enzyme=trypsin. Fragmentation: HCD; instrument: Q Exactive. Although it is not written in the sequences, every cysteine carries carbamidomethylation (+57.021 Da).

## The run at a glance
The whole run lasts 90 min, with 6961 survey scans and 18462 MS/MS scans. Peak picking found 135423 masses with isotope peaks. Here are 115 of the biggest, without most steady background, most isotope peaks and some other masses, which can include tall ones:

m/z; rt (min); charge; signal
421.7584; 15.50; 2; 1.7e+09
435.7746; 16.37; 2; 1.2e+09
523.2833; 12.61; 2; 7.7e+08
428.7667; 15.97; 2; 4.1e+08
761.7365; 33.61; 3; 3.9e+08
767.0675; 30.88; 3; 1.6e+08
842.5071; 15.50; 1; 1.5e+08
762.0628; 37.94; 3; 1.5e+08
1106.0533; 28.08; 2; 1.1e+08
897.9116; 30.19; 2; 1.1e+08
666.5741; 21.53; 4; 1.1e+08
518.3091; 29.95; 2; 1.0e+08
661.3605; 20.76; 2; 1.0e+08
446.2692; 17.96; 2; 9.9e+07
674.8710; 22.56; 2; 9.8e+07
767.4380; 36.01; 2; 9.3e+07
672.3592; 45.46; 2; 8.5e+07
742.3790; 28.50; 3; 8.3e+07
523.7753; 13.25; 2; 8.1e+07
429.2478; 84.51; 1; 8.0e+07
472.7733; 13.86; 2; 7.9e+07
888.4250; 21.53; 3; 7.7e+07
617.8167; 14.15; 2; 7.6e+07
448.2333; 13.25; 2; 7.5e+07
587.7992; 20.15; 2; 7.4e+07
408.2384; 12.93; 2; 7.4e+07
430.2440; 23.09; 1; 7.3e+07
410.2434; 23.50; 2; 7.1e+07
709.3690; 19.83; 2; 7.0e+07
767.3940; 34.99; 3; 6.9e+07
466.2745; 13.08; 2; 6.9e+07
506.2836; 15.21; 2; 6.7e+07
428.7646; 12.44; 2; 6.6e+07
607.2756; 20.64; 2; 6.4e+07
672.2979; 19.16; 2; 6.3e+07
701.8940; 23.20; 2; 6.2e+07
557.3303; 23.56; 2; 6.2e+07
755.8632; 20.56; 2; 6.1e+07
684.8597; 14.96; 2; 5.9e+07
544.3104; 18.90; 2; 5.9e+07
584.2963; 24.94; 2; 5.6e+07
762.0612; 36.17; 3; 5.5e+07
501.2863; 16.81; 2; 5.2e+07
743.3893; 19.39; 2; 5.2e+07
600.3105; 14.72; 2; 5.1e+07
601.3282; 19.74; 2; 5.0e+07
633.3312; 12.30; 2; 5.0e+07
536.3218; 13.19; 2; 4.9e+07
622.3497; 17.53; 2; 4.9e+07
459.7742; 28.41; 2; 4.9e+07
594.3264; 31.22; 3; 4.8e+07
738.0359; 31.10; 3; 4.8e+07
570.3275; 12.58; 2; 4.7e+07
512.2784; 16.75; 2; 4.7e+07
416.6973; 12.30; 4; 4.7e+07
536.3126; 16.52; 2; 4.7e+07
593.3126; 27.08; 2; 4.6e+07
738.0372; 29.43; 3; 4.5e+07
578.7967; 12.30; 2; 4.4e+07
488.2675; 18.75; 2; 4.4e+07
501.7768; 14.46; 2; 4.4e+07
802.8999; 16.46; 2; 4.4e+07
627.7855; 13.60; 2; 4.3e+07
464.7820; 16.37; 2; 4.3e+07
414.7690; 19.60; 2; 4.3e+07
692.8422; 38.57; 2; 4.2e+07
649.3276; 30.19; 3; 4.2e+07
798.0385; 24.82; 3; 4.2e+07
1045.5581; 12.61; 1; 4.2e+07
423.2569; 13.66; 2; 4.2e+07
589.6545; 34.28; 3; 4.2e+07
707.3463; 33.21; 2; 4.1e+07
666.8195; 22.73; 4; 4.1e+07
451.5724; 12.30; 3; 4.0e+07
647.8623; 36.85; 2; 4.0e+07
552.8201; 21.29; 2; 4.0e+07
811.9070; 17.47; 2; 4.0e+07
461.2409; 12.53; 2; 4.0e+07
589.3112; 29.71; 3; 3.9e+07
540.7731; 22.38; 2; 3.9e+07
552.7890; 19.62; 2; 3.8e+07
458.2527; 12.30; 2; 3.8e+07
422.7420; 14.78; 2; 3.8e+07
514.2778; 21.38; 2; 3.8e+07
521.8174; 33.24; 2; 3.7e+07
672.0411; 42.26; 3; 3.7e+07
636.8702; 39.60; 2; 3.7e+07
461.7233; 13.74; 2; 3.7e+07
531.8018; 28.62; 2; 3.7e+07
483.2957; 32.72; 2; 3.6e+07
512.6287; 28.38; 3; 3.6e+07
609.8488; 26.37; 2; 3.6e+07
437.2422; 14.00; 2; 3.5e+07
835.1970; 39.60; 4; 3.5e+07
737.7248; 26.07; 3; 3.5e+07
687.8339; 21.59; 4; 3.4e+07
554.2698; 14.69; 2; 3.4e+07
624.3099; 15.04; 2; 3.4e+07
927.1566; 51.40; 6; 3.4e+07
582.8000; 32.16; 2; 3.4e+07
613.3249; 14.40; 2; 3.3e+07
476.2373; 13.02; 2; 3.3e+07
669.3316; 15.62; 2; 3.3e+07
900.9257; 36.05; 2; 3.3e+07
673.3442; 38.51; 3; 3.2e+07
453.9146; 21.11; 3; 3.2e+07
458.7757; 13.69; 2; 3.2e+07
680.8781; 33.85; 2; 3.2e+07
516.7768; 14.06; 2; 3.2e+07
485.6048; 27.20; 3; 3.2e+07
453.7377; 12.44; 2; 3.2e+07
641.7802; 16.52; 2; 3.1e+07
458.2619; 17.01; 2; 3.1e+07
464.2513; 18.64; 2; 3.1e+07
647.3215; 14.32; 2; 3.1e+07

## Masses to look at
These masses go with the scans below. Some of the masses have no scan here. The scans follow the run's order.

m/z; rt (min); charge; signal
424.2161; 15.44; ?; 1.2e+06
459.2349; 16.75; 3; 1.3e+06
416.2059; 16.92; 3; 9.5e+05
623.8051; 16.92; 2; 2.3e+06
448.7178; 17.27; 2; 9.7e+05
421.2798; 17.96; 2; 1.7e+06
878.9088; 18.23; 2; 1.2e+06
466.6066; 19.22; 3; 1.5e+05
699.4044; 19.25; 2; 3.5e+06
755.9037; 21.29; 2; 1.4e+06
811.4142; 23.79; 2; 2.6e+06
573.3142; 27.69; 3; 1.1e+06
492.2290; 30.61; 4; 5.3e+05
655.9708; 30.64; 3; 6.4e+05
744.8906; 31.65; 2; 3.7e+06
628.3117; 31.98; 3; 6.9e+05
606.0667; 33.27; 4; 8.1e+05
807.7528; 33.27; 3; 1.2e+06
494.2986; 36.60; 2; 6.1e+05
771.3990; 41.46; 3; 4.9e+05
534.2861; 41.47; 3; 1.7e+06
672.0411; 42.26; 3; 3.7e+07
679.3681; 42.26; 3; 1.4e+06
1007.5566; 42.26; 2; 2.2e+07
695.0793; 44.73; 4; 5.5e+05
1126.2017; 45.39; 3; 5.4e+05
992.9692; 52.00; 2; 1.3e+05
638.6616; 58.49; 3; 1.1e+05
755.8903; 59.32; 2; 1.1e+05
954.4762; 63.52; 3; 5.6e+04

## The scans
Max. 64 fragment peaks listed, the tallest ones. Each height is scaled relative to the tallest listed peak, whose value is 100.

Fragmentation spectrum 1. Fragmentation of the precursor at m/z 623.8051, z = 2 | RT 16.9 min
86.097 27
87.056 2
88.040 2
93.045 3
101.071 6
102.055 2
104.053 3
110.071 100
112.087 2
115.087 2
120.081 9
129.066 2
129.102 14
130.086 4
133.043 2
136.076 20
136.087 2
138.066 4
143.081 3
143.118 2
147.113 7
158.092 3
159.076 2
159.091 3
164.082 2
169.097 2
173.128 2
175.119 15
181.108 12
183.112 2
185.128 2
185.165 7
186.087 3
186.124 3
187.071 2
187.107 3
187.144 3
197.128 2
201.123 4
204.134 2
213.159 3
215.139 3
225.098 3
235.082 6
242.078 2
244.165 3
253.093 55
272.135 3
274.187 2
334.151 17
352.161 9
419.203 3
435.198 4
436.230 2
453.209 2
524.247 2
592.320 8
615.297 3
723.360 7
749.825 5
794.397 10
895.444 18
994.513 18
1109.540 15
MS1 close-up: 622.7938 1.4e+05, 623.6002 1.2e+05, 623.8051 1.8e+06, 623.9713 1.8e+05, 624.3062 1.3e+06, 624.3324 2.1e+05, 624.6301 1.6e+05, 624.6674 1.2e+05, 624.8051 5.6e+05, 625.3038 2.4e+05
Proposed peptide: HDVTAMGVFNR [0.99]
Matched peaks:
- Imm-H, 110.071
- b2, 253.093
- y8, 895.444
- y9, 994.513
- b3-H2O, 334.151
- y10, 1109.540
- y1, 175.119
- y7, 794.397
- Imm-F, 120.081
- b3, 352.161
- y5, 592.320
- y6, 723.360
- b2-H2O, 235.082
- b4-H2O, 435.198
- int. VT, 201.123
- y2-NH3, 272.135
- Imm-M, 104.053
- y3-NH3, 419.203
- a2, 225.098
- y1-NH3, 158.092
- int. VT-CO, 173.128
- int. VT-H2O, 183.112
- b4, 453.209
- Imm-R-NH3, 112.087
- y3, 436.230
- Imm-N, 87.056
- b5, 524.247
- Imm-D, 88.040

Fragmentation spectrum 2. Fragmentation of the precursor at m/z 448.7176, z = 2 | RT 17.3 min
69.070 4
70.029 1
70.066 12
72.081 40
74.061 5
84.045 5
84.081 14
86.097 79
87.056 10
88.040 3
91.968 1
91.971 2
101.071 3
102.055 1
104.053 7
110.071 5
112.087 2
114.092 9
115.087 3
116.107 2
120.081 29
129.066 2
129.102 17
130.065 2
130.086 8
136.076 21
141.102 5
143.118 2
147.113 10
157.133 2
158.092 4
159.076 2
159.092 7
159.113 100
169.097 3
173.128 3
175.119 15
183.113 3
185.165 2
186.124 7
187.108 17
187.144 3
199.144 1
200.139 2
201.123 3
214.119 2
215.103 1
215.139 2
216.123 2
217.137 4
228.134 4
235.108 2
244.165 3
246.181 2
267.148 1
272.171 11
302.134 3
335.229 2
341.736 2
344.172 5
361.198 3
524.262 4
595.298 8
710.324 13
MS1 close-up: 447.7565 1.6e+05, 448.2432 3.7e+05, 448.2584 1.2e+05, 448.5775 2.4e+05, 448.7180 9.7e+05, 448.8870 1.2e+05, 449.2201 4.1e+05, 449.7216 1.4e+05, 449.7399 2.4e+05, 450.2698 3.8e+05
Proposed peptide: SVDAYWR [0.95]
Matched peaks:
- a2, 159.113
- Imm-V, 72.081
- Imm-Y, 136.076
- b2, 187.108
- y1, 175.119
- y5, 710.324
- y4, 595.298
- Imm-W, 159.092
- y2-NH3, 344.172
- y1-NH3, 158.092
- y3, 524.262
- y2, 361.198
- b2-H2O, 169.097
- b3, 302.134
- Imm-D, 88.040
- Imm-R-NH3, 112.087
- int. AY, 235.108
- int. VD, 215.103

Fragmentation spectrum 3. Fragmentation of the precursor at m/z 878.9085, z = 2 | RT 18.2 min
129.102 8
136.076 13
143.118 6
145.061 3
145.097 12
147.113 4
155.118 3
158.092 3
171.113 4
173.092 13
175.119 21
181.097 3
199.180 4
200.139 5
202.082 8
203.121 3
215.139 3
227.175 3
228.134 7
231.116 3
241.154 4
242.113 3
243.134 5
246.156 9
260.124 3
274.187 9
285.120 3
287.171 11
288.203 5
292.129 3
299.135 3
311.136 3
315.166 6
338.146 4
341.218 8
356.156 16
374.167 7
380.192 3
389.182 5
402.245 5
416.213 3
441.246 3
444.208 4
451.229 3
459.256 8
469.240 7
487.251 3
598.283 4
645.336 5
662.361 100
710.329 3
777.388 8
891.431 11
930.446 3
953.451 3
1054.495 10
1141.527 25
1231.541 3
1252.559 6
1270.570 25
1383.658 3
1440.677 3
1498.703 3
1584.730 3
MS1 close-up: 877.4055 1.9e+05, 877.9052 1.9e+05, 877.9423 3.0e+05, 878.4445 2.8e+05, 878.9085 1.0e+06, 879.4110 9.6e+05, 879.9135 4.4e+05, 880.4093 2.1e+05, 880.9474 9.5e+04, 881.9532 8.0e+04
Proposed peptide: TASGGIESYNDPYQVR [0.99]
Matched peaks:
- y5, 662.361
- y9, 1141.527
- y10, 1270.570
- y1, 175.119
- b5-H2O, 356.156
- b2, 173.092
- Imm-Y, 136.076
- a2, 145.097
- y7, 891.431
- y8, 1054.495
- y2, 274.187
- int. SGG, 202.082
- a6, 459.256
- y6, 777.388
- b5, 374.167
- b6-H2O, 469.240
- int. QV, 228.134
- int. GI-CO, 143.118
- int. SGGI, 315.166
- y10-H2O, 1252.559
- int. QV-CO, 200.139
- int. PYQ, 389.182
- y5-NH3, 645.336
- y3, 402.245
- int. IE, 243.134
- int. GI, 171.113
- b7-H2O, 598.283
- b6, 487.251
- y11, 1383.658
- int. IE-CO, 215.139
- y14, 1584.730
- y12, 1440.677
- int. YQ, 292.129
- b3-H2O, 242.113
- y1-NH3, 158.092
- b3, 260.124
- b4-H2O, 299.135
- int. SG, 145.061

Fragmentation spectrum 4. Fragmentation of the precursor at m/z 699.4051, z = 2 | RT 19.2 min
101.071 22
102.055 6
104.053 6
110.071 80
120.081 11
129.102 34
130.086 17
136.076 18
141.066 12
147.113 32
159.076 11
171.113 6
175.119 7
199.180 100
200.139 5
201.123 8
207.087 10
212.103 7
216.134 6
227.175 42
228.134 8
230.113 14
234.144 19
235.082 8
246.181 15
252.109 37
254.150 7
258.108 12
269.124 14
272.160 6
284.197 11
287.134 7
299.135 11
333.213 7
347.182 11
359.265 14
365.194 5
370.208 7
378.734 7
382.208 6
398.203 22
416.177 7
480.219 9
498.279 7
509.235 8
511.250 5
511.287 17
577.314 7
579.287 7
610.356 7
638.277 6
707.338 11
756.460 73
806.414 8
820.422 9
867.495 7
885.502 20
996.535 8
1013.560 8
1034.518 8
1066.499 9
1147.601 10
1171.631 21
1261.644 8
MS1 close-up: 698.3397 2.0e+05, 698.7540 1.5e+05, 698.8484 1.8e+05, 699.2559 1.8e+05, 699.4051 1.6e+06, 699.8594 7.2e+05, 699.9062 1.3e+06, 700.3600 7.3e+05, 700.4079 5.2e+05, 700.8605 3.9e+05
Proposed peptide: ILGTQEPSNVIVK [0.99]
Matched peaks:
- a2, 199.180
- y7, 756.460
- b2, 227.175
- y1-H2O, 129.102
- y1, 147.113
- int. PSNV, 398.203
- Imm-Q, 101.071
- y11, 1171.631
- y8, 885.502
- int. PSNVI, 511.287
- y1-NH3, 130.086
- y2, 246.181
- y3, 359.265
- int. TQ, 230.113
- int. GTQ-H2O, 269.124
- int. GT-H2O, 141.066
- int. QE, 258.108
- int. GT, 159.076
- b3, 284.197
- int. PSN, 299.135
- y9, 1013.560
- y9-NH3, 996.535
- int. LGT-H2O, 254.150
- int. TQ-H2O, 212.103
- int. GTQ, 287.134
- y9-H2O++, 498.279
- y7++, 378.734
- y8-H2O, 867.495
- y11-H2O++, 577.314
- int. GTQE, 416.177
- int. PSNVIV, 610.356
- int. LG, 171.113
- int. LGT, 272.160
- Imm-E, 102.055

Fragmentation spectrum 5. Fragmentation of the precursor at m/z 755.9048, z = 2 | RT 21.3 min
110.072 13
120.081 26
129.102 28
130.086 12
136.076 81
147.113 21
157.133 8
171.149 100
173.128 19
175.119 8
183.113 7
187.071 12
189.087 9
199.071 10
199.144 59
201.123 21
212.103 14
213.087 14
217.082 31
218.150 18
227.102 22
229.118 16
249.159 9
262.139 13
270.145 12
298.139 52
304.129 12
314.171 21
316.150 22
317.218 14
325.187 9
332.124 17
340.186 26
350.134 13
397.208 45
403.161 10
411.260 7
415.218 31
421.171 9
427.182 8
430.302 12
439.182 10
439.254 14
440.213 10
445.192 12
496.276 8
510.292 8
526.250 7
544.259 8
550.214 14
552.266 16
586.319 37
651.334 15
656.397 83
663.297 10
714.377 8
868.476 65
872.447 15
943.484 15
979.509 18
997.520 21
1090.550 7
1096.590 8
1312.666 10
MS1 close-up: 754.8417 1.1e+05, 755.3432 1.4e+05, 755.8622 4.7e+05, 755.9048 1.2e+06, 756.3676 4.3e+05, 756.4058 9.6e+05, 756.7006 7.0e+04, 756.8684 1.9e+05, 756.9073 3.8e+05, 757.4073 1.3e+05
Proposed peptide: VVDTVEPDPELAVK [0.98]
Matched peaks:
- a2, 171.149
- y6, 656.397
- y8, 868.476
- b2, 199.144
- int. VDT-H2O, 298.139
- b4-H2O, 397.208
- b4, 415.218
- int. DT, 217.082
- y1-H2O, 129.102
- int. PEL, 340.186
- int. EP, 227.102
- int. VDT, 316.150
- y1, 147.113
- int. TV, 201.123
- b3, 314.171
- y9, 997.520
- int. TV-CO, 173.128
- y9-H2O, 979.509
- int. VE, 229.118
- int. PDPEL, 552.266
- y3, 317.218
- int. PD, 213.087
- y4, 430.302
- int. DTVE, 445.192
- y1-NH3, 130.086
- y12, 1312.666
- int. EPDP, 439.182
- int. DT-H2O, 199.071
- int. DT-CO, 189.087
- y10, 1096.590
- b5-H2O, 496.276
- int. PELAV, 510.292
- int. TV-H2O, 183.113

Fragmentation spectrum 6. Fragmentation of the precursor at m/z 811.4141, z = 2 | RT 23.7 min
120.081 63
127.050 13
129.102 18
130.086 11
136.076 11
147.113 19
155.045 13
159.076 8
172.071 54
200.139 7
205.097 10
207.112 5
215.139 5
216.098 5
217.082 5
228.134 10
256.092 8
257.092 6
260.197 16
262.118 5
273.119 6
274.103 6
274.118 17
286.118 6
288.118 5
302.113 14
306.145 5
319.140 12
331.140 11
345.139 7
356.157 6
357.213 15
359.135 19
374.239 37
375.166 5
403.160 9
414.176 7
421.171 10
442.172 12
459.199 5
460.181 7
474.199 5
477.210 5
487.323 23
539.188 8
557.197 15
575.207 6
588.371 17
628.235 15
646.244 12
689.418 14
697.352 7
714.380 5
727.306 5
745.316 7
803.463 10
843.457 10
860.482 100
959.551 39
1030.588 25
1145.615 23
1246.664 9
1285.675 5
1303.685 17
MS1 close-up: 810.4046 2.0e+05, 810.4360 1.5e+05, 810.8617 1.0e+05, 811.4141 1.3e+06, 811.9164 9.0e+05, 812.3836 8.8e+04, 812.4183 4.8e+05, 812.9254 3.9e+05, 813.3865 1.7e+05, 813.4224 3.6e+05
Proposed peptide: unassigned

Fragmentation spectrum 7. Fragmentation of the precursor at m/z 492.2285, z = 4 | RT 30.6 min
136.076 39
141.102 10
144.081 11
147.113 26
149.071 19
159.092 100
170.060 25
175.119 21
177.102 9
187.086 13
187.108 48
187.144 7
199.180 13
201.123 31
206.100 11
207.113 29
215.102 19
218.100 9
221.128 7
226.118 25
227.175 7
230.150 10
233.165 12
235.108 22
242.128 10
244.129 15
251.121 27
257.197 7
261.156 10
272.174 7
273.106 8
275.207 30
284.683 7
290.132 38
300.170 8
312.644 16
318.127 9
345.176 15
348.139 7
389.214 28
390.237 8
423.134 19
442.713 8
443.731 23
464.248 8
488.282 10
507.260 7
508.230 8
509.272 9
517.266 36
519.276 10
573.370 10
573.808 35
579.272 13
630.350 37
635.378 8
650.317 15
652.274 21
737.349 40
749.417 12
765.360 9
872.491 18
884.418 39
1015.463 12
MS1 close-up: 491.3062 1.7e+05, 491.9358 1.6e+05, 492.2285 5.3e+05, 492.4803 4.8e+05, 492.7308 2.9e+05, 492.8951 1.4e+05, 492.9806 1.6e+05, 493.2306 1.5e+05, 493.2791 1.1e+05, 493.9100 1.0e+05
Proposed peptide: TKDFCIWMFSMEDKK [0.99]
Matched peaks:
- Imm-W, 159.092
- y3-NH3++, 187.108
- y6, 737.349
- y7, 884.418
- y2, 275.207
- y1, 147.113
- b5, 652.274
- int. DFC, 423.134
- b3, 345.176
- y5, 650.317
- y8, 1015.463
- y4, 519.276
- b2, 230.150
- b5-NH3++, 318.127
- b6, 765.360
- y8++, 508.230
- y7++, 442.713
- y3, 390.237
- y2-H2O, 257.197

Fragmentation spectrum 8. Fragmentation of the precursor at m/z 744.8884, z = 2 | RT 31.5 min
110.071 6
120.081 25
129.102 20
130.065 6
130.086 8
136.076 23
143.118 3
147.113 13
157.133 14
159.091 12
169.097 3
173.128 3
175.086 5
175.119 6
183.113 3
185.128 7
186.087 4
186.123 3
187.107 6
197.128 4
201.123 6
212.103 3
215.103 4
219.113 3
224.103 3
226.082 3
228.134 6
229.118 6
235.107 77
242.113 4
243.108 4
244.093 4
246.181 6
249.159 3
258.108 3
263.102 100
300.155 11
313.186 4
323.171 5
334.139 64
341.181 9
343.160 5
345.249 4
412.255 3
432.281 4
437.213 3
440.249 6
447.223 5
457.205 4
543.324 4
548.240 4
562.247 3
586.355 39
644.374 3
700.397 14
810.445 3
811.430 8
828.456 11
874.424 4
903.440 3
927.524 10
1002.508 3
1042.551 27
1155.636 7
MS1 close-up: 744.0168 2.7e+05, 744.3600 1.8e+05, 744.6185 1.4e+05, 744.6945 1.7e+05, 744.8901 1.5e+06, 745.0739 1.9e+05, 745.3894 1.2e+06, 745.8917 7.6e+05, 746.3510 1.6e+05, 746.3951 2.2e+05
Proposed peptide: not identified

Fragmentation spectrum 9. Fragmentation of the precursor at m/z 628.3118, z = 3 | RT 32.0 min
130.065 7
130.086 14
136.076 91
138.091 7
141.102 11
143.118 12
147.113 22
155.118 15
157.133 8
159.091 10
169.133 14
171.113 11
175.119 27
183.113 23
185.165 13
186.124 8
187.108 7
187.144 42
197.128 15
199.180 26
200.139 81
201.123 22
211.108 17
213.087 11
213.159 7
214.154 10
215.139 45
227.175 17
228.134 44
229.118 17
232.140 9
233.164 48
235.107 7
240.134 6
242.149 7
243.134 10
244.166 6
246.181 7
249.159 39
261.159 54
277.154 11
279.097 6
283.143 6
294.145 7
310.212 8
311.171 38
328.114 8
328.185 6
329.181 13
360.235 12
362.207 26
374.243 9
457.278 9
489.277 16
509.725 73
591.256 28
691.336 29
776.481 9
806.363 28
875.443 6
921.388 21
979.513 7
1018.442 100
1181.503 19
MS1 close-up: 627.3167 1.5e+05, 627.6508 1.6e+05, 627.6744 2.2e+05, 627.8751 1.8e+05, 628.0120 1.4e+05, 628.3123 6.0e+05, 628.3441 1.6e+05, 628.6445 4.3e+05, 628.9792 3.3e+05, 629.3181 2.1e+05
Proposed peptide: no reliable match

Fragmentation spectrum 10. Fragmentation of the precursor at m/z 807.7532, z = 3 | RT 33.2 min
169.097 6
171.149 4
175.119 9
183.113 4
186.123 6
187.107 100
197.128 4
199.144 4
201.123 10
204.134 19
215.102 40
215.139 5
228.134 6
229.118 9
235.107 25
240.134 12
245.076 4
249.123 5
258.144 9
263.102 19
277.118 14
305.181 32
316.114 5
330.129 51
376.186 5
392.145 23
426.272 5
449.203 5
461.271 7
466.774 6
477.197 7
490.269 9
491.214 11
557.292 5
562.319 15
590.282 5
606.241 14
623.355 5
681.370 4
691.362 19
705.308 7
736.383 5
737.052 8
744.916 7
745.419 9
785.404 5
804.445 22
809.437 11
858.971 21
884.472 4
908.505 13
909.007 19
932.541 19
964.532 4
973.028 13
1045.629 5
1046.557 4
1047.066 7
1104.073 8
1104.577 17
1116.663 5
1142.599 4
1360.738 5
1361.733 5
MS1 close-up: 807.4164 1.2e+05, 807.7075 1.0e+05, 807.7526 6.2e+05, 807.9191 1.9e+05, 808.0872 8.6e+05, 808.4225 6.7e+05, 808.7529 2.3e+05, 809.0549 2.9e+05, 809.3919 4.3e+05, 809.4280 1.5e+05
Proposed peptide: DVDFEVVEKDEAIKIETGVTGK [0.99]
Matched peaks:
- a2, 187.107
- b3, 330.129
- b2, 215.102
- y3, 305.181
- int. DF-CO, 235.107
- int. DFE, 392.145
- y8, 804.445
- y16++, 858.971
- int. DF, 263.102
- y9, 932.541
- y2, 204.134
- y7, 691.362
- y17++ 13C, 909.007
- y20++ 13C, 1104.577
- y6, 562.319
- int. FE, 277.118
- b5, 606.241
- y18++, 973.028
- y17++, 908.505
- int. EK-H2O, 240.134
- y15++, 809.437
- int. VDFE, 491.214
- int. VT, 201.123
- int. EK, 258.144
- int. EV, 229.118
- y14++ 13C, 745.419
- y20++, 1104.073
- y5, 461.271
- y14++, 744.916
- b6, 705.308
- y19++ 13C, 1047.066
- b4, 477.197
- y9++, 466.774
- y2-H2O, 186.123
- a4, 449.203
- y13 13C, 1361.733
- int. FE-CO, 249.123
- y10, 1045.629
- y13, 1360.738
- y11, 1116.663
- y20+++, 736.383
- y12++, 623.355
- int. FEV, 376.186
- int. DEA, 316.114
- int. DE, 245.076
- y19++, 1046.557
- int. VT-H2O, 183.113
- int. VV-CO, 171.149
- int. VV, 199.144

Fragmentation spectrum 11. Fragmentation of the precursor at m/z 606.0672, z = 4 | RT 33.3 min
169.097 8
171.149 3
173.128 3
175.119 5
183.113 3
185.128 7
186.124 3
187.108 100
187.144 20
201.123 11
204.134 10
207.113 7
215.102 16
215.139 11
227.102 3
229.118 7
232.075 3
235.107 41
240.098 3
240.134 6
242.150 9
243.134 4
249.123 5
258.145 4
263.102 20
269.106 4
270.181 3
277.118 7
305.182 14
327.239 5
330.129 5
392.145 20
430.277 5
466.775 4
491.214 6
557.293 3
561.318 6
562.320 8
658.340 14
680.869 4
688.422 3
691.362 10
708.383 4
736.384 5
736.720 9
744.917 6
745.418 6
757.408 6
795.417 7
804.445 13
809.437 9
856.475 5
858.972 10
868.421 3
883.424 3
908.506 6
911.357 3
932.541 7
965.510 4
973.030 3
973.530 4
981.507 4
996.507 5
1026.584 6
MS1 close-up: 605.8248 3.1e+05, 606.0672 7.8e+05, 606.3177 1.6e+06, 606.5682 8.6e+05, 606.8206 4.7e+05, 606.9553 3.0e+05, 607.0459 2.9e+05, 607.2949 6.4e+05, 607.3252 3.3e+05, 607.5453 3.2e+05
Same neutral mass as scan 10, at another charge and at about the same time. Shared peaks include scan 10's y9, y9++, y14++, y15++, y16++, y17++, y18++ and y20+++.
Proposed peptide: DVDFEVVEKDEAIKIETGVTGK [0.99]
Matched peaks:
- a2, 187.108
- int. DF-CO, 235.107
- int. DF, 263.102
- int. DFE, 392.145
- b2, 215.102
- y3, 305.182
- y8, 804.445
- int. IE-CO, 215.139
- int. VT, 201.123
- y7, 691.362
- y16++, 858.972
- y2, 204.134
- y20+++ 13C, 736.720
- y15++, 809.437
- y6, 562.320
- int. EV, 229.118
- y9, 932.541
- int. FE, 277.118
- int. AI, 185.128
- y17++, 908.506
- y14++ 13C, 745.418
- int. EK-H2O, 240.134
- y14++, 744.917
- int. VDFE, 491.214
- int. FE-CO, 249.123
- y20+++, 736.384
- b3, 330.129
- y18++ 13C, 973.530
- int. EK, 258.145
- int. IE, 243.134
- y13++, 680.869
- y9++, 466.775
- int. VT-CO, 173.128
- int. VT-H2O, 183.113
- y2-H2O, 186.124
- y18++, 973.030

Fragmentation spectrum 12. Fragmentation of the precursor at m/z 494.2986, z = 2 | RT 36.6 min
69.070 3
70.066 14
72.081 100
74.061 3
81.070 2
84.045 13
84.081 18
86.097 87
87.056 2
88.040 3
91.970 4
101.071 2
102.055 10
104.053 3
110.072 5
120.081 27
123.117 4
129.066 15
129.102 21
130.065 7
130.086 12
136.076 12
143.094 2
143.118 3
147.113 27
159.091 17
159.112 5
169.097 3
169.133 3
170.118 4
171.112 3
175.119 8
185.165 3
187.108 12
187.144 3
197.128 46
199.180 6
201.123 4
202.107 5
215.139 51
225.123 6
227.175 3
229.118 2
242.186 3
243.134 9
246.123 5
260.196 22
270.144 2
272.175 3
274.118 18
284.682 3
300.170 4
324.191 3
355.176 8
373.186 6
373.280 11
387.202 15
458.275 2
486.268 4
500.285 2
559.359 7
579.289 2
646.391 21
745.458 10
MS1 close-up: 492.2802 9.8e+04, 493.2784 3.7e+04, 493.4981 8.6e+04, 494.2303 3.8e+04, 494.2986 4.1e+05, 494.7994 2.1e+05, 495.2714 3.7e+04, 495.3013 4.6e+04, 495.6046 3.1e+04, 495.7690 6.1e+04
Proposed peptide: EIVSWLLK [0.95]
Matched peaks:
- Imm-V, 72.081
- Imm-L/I, 86.097
- a2, 215.139
- y1, 147.113
- y2, 260.196
- y5, 646.391
- y1-H2O, 129.102
- Imm-K-NH3, 84.081
- int. SW, 274.118
- Imm-W, 159.091
- int. SWL, 387.202
- Imm-E-H2O, 84.045
- y1-NH3, 130.086
- int. VS, 187.108
- y3, 373.280
- y6, 745.458
- a1, 102.055
- b2, 243.134
- int. VSW-H2O, 355.176
- y4, 559.359
- b2-H2O, 225.123
- int. VSW, 373.186
- int. LL-CO, 199.180
- int. VS-CO, 159.112
- int. SW-CO, 246.123
- int. WL, 300.170
- int. IVSW, 486.268
- y2-H2O, 242.186
- int. WL-CO, 272.175
- int. VS-H2O, 169.097
- int. LL, 227.175
- b3-H2O, 324.191
- int. SWLL, 500.285

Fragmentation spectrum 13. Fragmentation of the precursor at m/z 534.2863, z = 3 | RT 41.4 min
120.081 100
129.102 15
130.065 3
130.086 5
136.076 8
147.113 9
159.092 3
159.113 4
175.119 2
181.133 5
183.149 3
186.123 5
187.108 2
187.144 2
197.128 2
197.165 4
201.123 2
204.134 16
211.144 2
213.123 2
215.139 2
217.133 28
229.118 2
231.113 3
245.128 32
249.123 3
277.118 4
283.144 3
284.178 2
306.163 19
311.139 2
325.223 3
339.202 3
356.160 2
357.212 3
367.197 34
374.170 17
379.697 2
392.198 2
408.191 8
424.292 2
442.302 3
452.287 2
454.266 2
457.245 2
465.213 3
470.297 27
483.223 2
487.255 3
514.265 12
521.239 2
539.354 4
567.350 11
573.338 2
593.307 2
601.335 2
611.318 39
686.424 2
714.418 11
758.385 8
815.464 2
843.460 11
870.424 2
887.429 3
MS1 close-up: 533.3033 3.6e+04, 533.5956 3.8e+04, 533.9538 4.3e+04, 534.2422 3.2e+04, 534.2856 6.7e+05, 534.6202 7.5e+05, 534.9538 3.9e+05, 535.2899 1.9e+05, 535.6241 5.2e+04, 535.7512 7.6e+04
Proposed peptide: KVELPFEFPFYGK [0.99]
Matched peaks:
- Imm-F, 120.081
- y5, 611.318
- y3, 367.197
- int. PF, 245.128
- int. PF-CO, 217.133
- b4, 470.297
- y5++, 306.163
- int. PFE, 374.170
- y2, 204.134
- y1-H2O, 129.102
- y4, 514.265
- b7, 843.460
- b5, 567.350
- b6, 714.418
- y1, 147.113
- Imm-Y, 136.076
- y6, 758.385
- int. PFY, 408.191
- y1-NH3, 130.086
- y2-H2O, 186.123
- int. FE, 277.118
- a5, 539.354
- b3, 357.212
- int. PFYG, 465.213
- a4, 442.302
- y7, 887.429
- y4-NH3++, 249.123
- int. FY-CO, 283.144
- b8-NH3++, 487.255
- b3-H2O, 339.202
- y6++, 379.697
- a7, 815.464
- int. FPF, 392.198
- int. VE-CO, 201.123
- int. PFEF, 521.239
- int. VE, 229.118
- a6, 686.424
- int. PFE-H2O, 356.160
- b5++, 284.178
- int. FY, 311.139
- y2-NH3, 187.108
- b2-NH3, 211.144
- b4-H2O, 452.287

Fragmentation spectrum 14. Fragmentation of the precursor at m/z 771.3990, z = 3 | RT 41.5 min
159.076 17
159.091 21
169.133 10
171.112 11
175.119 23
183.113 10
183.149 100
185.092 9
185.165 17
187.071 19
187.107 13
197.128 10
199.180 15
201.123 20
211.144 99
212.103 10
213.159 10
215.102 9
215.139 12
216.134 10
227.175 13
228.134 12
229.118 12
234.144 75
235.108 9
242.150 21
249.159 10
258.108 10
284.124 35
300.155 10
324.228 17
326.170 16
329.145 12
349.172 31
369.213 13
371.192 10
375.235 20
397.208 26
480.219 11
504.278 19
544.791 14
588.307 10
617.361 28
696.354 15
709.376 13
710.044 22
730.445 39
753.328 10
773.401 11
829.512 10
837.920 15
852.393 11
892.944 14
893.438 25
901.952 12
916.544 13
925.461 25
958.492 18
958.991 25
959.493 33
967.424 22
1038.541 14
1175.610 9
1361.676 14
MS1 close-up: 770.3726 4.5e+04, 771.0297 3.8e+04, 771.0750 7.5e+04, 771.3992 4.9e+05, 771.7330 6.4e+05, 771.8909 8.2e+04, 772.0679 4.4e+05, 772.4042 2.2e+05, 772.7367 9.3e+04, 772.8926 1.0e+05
Proposed peptide: DSWVHGAVDPSSGTSVLLEISR [0.90]
Matched peaks:
- y6, 730.445
- y5, 617.361
- y1, 175.119
- b9, 967.424
- Imm-W, 159.091
- y3, 375.235
- y4, 504.278
- y8, 916.544
- b8, 852.393
- b7, 753.328
- y7, 829.512

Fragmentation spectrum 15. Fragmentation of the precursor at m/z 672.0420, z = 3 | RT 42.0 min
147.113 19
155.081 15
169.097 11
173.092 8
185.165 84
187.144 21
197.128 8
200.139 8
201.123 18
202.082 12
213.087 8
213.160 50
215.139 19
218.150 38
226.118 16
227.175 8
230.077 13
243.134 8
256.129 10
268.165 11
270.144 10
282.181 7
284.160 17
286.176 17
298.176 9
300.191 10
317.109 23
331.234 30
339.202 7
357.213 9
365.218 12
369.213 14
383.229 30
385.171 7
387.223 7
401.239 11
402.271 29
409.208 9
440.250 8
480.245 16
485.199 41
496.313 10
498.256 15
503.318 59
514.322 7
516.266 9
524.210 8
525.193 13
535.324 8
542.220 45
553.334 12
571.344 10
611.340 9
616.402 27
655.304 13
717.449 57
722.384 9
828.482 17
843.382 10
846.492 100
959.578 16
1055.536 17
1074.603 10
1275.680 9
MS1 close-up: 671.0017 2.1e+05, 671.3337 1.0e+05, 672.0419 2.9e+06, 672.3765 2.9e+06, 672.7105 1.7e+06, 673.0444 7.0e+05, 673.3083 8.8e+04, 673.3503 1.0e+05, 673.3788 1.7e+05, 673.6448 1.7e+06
Proposed peptide: IVSTLGPASNDIETITALAK [0.99]
Matched peaks:
- y8, 846.492
- a2, 185.165
- y5, 503.318
- y7, 717.449
- b2, 213.160
- int. PASND, 485.199
- y2, 218.150
- y3, 331.234
- b4-H2O, 383.229
- y4, 402.271
- y6, 616.402
- int. SND, 317.109
- int. TL-CO, 187.144
- y1, 147.113
- int. TL, 215.139
- y2-NH3, 201.123
- b11, 1055.536
- y8-H2O, 828.482
- int. ITA, 286.176
- y9, 959.578
- int. GPA, 226.118
- int. GP, 155.081
- int. TLGP, 369.213
- int. ND, 230.077
- int. SN, 202.082
- b6-H2O, 553.334
- b4, 401.239
- int. PA, 169.097
- int. LGP, 268.165
- y10, 1074.603
- b3, 300.191
- b6, 571.344
- b5-H2O, 496.313
- int. PAS, 256.129
- y12, 1275.680
- int. TALA, 357.213
- y14++, 722.384
- int. TA, 173.092
- y2-H2O, 200.139
- int. IE, 243.134
- int. TL-H2O, 197.128
- b3-H2O, 282.181
- b5, 514.322
- int. TITA, 387.223
- int. LGPA, 339.202

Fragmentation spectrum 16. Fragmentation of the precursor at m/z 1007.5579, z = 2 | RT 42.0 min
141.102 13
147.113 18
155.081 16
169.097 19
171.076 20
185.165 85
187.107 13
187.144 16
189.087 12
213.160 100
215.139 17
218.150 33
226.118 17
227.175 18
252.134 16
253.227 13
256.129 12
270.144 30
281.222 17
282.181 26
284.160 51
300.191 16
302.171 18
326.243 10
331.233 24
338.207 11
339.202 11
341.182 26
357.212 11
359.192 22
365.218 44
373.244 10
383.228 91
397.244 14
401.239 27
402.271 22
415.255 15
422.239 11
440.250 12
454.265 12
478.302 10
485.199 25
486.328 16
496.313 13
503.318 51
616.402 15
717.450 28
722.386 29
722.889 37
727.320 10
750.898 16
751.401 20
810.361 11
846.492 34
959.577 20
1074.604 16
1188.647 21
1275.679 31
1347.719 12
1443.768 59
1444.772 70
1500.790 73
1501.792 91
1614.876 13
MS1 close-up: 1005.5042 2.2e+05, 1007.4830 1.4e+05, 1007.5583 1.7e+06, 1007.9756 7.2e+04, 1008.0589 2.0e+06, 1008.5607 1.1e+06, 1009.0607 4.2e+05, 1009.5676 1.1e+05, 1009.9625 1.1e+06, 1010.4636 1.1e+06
The same neutral mass as scan 15, at another charge and at about the same time. The peaks in common include that scan's y5, y6, y7, y8, y9, y10, y12 and y14++.
Proposed peptide: IVSTLGPASNDIETITALAK [0.99]
Matched peaks:
- b2, 213.160
- y15 13C, 1501.792
- b4-H2O, 383.228
- a2, 185.165
- y15, 1500.790
- y14 13C, 1444.772
- y14, 1443.768
- int. STL-H2O, 284.160
- y5, 503.318
- y14++ 13C, 722.889
- y8, 846.492
- y2, 218.150
- y12, 1275.679
- y14++, 722.386
- y7, 717.450
- b4, 401.239
- b3-H2O, 282.181
- int. PASND, 485.199
- y3, 331.233
- int. STLG, 359.192
- y4, 402.271
- y11, 1188.647
- y15++ 13C, 751.401
- y9, 959.577
- int. ST-H2O, 171.076
- int. PA, 169.097
- y1, 147.113
- int. STL, 302.171
- int. TL, 215.139
- int. GPA, 226.118
- int. TL-CO, 187.144
- y15++, 750.898
- b3, 300.191
- y10, 1074.604
- int. GP, 155.081
- y6, 616.402
- int. VS, 187.107
- b5-H2O, 496.313
- int. PA-CO, 141.102
- int. PAS, 256.129
- int. ST, 189.087
- int. LGPA, 339.202
- int. TALA, 357.212
- a4, 373.244

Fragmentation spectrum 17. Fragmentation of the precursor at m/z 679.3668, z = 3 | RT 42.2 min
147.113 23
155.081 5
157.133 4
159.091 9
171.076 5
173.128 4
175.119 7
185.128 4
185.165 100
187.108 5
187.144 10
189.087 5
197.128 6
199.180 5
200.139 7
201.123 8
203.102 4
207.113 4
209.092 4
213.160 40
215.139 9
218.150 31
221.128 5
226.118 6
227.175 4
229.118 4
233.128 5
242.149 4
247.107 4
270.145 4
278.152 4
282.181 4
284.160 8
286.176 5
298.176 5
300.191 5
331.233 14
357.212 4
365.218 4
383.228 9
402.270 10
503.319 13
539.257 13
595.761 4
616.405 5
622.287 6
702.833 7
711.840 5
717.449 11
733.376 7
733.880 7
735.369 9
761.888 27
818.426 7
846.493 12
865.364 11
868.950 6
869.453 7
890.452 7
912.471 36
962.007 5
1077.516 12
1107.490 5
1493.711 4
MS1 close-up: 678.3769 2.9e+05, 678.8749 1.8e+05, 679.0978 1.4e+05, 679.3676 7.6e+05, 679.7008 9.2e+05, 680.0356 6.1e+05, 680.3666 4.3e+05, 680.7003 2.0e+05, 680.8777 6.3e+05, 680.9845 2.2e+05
Compared with scan 15, the neutral mass is about 21.97 Da heavier. The peaks in common include that scan's y1, y2, y3, y4, y5, y6, y7 and y8. Shifted by that mass, divided by the ion's charge: that scan's b11 to 1077.516, y14++ to 733.376.
Proposed peptide: IVSTLGPASNDIETITALAK, carrying a sodium ion in place of a proton (+21.982 Da) at an undetermined site [0.90]
Matched peaks:
- a2, 185.165
- b2, 213.160
- y18++, 912.471
- y2, 218.150
- y15++, 761.888
- y1, 147.113
- y3, 331.233
- y5, 503.319
- b11, 1077.516
- y8, 846.493
- y7, 717.449
- int. TL-CO, 187.144
- y4, 402.270
- int. TL, 215.139
- b4-H2O, 383.228
- y2-NH3, 201.123
- y14++ 13C, 733.880
- y14++, 733.376
- y2-H2O, 200.139
- y16++, 818.426
- y17++ 13C, 869.453
- int. GPA, 226.118
- y17++, 868.950
- int. TL-H2O, 197.128
- int. ST, 189.087
- y19++, 962.007
- int. ST-H2O, 171.076
- b3, 300.191
- int. VS, 187.108
- int. ITA, 286.176
- y6, 616.405
- int. GP, 155.081
- int. AL, 185.128
- int. AL-CO, 157.133
- b3-H2O, 282.181
- int. TALA, 357.212

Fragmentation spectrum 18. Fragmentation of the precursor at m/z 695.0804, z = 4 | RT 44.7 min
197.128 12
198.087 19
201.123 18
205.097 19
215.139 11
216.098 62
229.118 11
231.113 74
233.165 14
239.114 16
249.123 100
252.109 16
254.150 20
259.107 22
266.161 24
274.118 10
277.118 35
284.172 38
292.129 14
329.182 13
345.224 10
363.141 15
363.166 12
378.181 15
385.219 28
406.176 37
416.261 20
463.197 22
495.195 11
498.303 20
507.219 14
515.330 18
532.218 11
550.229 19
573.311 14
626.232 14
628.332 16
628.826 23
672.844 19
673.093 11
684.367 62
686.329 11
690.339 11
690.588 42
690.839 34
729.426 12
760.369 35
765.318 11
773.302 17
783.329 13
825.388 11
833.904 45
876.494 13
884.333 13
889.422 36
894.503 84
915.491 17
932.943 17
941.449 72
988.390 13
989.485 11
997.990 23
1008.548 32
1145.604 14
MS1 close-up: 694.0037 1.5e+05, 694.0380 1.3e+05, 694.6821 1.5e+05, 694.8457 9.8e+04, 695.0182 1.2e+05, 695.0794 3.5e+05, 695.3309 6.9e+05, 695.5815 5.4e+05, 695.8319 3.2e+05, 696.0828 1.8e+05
Proposed peptide: EFFGSSQLSQFMDQHNPLGELTHK [0.99]
Matched peaks:
- a2, 249.123
- y8, 894.503
- y16++, 941.449
- y6, 684.367
- int. SQ, 216.098
- y14++, 833.904
- y2, 284.172
- b3-H2O, 406.176
- y15-NH3++, 889.422
- y13++, 760.369
- b2, 277.118
- y9, 1008.548
- y3, 385.219
- y2-H2O, 266.161
- y11-NH3++, 628.826
- y17++, 997.990
- b4-H2O, 463.197
- b2-H2O, 259.107
- y4, 498.303
- b5-H2O, 550.229
- int. SQ-H2O, 198.087
- int. FG, 205.097
- int. LS, 201.123
- y16-NH3++, 932.943
- y11-H2O++, 628.332
- int. HN, 252.109
- int. TH, 239.114
- int. FGS, 292.129
- y10, 1145.604
- y10++, 573.311
- y8-H2O, 876.494
- int. SQL, 329.182
- b7, 783.329
- int. LT-H2O, 197.128
- int. SQF, 363.166
- int. DQHN, 495.195
- y14-NH3++, 825.388
- y12-NH3++, 686.329
- int. LT, 215.139
- y17-NH3++, 989.485
- b7-H2O, 765.318
- int. FGS-H2O, 274.118
Probable co-eluting peptide: LFGEYLMNAQGEDVVAGIR [z=3] - y3 345.224, y4 416.261, y5 515.330, y7 729.426, y9 915.491

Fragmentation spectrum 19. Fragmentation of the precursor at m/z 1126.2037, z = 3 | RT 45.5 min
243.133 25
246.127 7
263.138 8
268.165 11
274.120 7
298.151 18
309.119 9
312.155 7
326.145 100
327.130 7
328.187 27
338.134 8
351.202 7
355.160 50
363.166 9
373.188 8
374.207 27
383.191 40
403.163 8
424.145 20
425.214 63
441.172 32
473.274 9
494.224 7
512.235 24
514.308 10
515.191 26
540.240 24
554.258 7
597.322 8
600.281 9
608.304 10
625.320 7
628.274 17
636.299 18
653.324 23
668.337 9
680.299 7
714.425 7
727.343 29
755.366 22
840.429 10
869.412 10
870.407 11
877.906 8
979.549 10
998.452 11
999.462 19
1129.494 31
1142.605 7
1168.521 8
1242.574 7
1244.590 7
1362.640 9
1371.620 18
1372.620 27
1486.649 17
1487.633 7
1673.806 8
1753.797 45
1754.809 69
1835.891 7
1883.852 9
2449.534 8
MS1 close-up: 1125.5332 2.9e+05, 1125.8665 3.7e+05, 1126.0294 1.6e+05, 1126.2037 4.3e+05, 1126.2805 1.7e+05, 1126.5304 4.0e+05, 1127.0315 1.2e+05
Proposed peptide: VLDPNNPQECLVLEPGLDEIMENSKDYSR as its M+2 isotope [0.85]
Matched peaks:
- int. PNN, 326.145
- y15 13C, 1754.809
- y3, 425.214
- int. PQE, 355.160
- y15, 1753.797
- int. PGLD, 383.191
- int. DPNN, 441.172
- y9, 1129.494
- int. PQECLV, 727.343
- b3, 328.187
- y11 13C, 1372.620
- int. PQEC, 515.191
- int. PGLDE, 512.235
- y4, 540.240
- b6, 653.324
- y6, 755.366
- y8 13C, 999.462
- b6-NH3, 636.299
- y11, 1371.620
- y12, 1486.649
- int. PQECL, 628.274
- y8, 998.452
- int. PGL, 268.165
- y7 13C, 870.407
- y7, 869.412
- y5, 668.337
- b12-NH3, 1362.640
- int. CLV, 373.188
- int. ECL, 403.163
- int. PGLDEI, 625.320
- y10, 1242.574
- int. DPN, 327.130
- int. PNNPQE, 680.299
- int. SKDY, 494.224

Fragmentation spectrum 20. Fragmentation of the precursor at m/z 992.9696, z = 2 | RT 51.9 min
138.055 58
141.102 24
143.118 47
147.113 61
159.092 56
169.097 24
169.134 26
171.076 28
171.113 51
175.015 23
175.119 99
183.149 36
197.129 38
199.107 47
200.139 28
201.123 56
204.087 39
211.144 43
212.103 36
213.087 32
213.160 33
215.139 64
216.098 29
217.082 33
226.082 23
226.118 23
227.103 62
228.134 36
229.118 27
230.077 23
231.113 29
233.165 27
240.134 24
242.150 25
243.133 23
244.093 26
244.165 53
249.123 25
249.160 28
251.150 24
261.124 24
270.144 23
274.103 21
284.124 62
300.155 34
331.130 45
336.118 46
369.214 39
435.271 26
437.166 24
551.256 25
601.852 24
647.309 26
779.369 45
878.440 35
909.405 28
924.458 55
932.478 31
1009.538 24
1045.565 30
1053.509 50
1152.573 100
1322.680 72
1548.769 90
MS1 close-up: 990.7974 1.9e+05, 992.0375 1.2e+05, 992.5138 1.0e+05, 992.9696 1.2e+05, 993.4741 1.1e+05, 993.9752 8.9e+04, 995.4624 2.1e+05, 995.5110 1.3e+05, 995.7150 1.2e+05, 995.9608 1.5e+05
Proposed peptide: YGDTPEGIVESCLEFLR [0.99]
Matched peaks:
- y9, 1152.573
- y1, 175.119
- y13, 1548.769
- y11, 1322.680
- int. PEG, 284.124
- y7, 924.458
- y8, 1053.509
- b3, 336.118
- int. EGI, 300.155
- y3, 435.271
- b4, 437.166
- int. GDT, 274.103

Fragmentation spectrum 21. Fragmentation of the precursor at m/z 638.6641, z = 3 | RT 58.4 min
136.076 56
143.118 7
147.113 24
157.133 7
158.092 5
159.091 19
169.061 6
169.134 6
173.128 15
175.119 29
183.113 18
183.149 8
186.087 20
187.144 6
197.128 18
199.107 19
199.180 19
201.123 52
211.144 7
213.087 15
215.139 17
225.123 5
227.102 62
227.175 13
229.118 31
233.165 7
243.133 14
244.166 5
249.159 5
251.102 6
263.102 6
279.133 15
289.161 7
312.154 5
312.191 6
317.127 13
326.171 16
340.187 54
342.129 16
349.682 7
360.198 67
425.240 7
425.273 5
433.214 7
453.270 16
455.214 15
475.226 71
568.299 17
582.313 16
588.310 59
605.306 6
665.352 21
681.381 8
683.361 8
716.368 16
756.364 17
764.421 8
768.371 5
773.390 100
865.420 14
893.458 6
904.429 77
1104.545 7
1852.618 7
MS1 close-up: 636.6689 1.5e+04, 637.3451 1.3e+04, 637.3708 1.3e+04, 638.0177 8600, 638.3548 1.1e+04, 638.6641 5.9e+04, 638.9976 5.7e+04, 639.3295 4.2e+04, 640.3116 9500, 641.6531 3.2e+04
Proposed peptide: LDPEILETVMGQLDANR [0.99]
Matched peaks:
- y7, 773.390
- y8, 904.429
- y4, 475.226
- y3, 360.198
- int. PE, 227.102
- y5, 588.310
- int. PEI, 340.187
- a2, 201.123
- b2, 229.118
- y1, 175.119
- int. GQ, 186.087
- int. PE-CO, 199.107
- int. IL-CO, 199.180
- b5, 568.299
- int. EI-CO, 215.139
- y7-NH3, 756.364
- int. DPE, 342.129
- int. PEIL, 453.270
- y6, 716.368
- b3, 326.171
- int. PEILE, 582.313
- b4, 455.214
- int. DP, 213.087
- int. EI, 243.133
- int. IL, 227.175
- int. MGQ, 317.127
- int. PEILET, 683.361
- b6, 681.381
- y2, 289.161
- y6-H2O++, 349.682
- y10, 1104.545
- b8-H2O, 893.458
- int. EI-H2O, 225.123
- y1-NH3, 158.092

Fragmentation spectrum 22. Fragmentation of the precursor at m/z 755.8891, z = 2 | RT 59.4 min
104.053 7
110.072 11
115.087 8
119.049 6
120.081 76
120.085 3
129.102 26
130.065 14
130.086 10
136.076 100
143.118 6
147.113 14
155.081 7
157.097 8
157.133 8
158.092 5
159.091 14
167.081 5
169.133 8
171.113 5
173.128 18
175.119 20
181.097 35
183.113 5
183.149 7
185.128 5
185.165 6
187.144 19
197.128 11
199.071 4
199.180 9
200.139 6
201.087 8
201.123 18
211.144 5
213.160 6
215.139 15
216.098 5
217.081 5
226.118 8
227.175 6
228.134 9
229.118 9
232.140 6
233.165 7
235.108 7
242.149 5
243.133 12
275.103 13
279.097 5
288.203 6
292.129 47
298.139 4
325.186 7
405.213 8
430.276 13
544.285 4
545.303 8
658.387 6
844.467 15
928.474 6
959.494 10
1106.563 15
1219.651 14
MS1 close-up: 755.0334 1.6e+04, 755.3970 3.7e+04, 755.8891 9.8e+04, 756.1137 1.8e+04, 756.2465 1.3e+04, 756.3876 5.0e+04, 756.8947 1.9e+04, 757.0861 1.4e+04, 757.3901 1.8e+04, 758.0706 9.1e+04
Proposed peptide: YQLFDWLDVVGR [0.99]
Matched peaks:
- Imm-Y, 136.076
- Imm-F, 120.081
- b2, 292.129
- int. VG-CO, 129.102
- y1, 175.119
- int. LD-CO, 201.123
- y9, 1106.563
- y7, 844.467
- Imm-W, 159.091
- y10, 1219.651
- b2-NH3, 275.103
- y4, 430.276
- y8, 959.494
- int. LD, 229.118
- y5, 545.303
- b3, 405.213
- int. VG, 157.097
- y6, 658.387
- y2, 232.140
- y1-NH3, 158.092
- int. QL, 242.149

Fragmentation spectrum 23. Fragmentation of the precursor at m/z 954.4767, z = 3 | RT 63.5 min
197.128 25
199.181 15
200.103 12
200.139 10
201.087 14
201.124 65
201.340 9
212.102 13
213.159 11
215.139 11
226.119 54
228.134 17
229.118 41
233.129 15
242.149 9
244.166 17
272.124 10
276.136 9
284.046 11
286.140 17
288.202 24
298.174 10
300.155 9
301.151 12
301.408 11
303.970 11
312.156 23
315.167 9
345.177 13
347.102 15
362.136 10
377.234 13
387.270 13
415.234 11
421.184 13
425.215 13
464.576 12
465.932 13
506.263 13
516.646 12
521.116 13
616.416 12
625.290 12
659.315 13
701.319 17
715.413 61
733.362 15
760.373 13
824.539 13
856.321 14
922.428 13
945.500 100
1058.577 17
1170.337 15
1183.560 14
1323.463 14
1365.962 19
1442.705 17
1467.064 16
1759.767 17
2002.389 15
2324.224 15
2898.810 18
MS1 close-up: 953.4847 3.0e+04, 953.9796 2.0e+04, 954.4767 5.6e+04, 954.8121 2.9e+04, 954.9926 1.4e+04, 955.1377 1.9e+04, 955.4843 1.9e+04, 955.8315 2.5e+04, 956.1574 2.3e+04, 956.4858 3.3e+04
Proposed peptide: unidentified

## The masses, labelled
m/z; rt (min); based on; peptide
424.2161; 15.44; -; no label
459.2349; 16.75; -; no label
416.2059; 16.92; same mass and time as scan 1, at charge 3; HDVTAMGVFNR
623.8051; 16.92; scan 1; HDVTAMGVFNR
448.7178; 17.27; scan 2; SVDAYWR
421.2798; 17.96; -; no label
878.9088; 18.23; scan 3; TASGGIESYNDPYQVR
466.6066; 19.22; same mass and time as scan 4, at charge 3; ILGTQEPSNVIVK
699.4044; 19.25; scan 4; ILGTQEPSNVIVK
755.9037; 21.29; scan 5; VVDTVEPDPELAVK
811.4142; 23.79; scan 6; no label
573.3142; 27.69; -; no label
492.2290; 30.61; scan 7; TKDFCIWMFSMEDKK
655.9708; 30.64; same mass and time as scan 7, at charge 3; TKDFCIWMFSMEDKK
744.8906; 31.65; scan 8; no label
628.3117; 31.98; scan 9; no label
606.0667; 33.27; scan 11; DVDFEVVEKDEAIKIETGVTGK
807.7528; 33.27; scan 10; DVDFEVVEKDEAIKIETGVTGK
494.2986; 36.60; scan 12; EIVSWLLK
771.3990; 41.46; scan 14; DSWVHGAVDPSSGTSVLLEISR
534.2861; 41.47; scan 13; KVELPFEFPFYGK
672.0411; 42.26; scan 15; IVSTLGPASNDIETITALAK
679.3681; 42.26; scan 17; IVSTLGPASNDIETITALAK + a sodium ion in place of a proton (+21.982 Da) (site open)
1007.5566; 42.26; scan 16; IVSTLGPASNDIETITALAK
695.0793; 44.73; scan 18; EFFGSSQLSQFMDQHNPLGELTHK
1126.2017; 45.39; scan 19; VLDPNNPQECLVLEPGLDEIMENSKDYSR as its M+2 isotope
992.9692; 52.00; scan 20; YGDTPEGIVESCLEFLR
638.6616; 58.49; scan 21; LDPEILETVMGQLDANR
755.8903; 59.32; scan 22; YQLFDWLDVVGR
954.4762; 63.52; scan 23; no label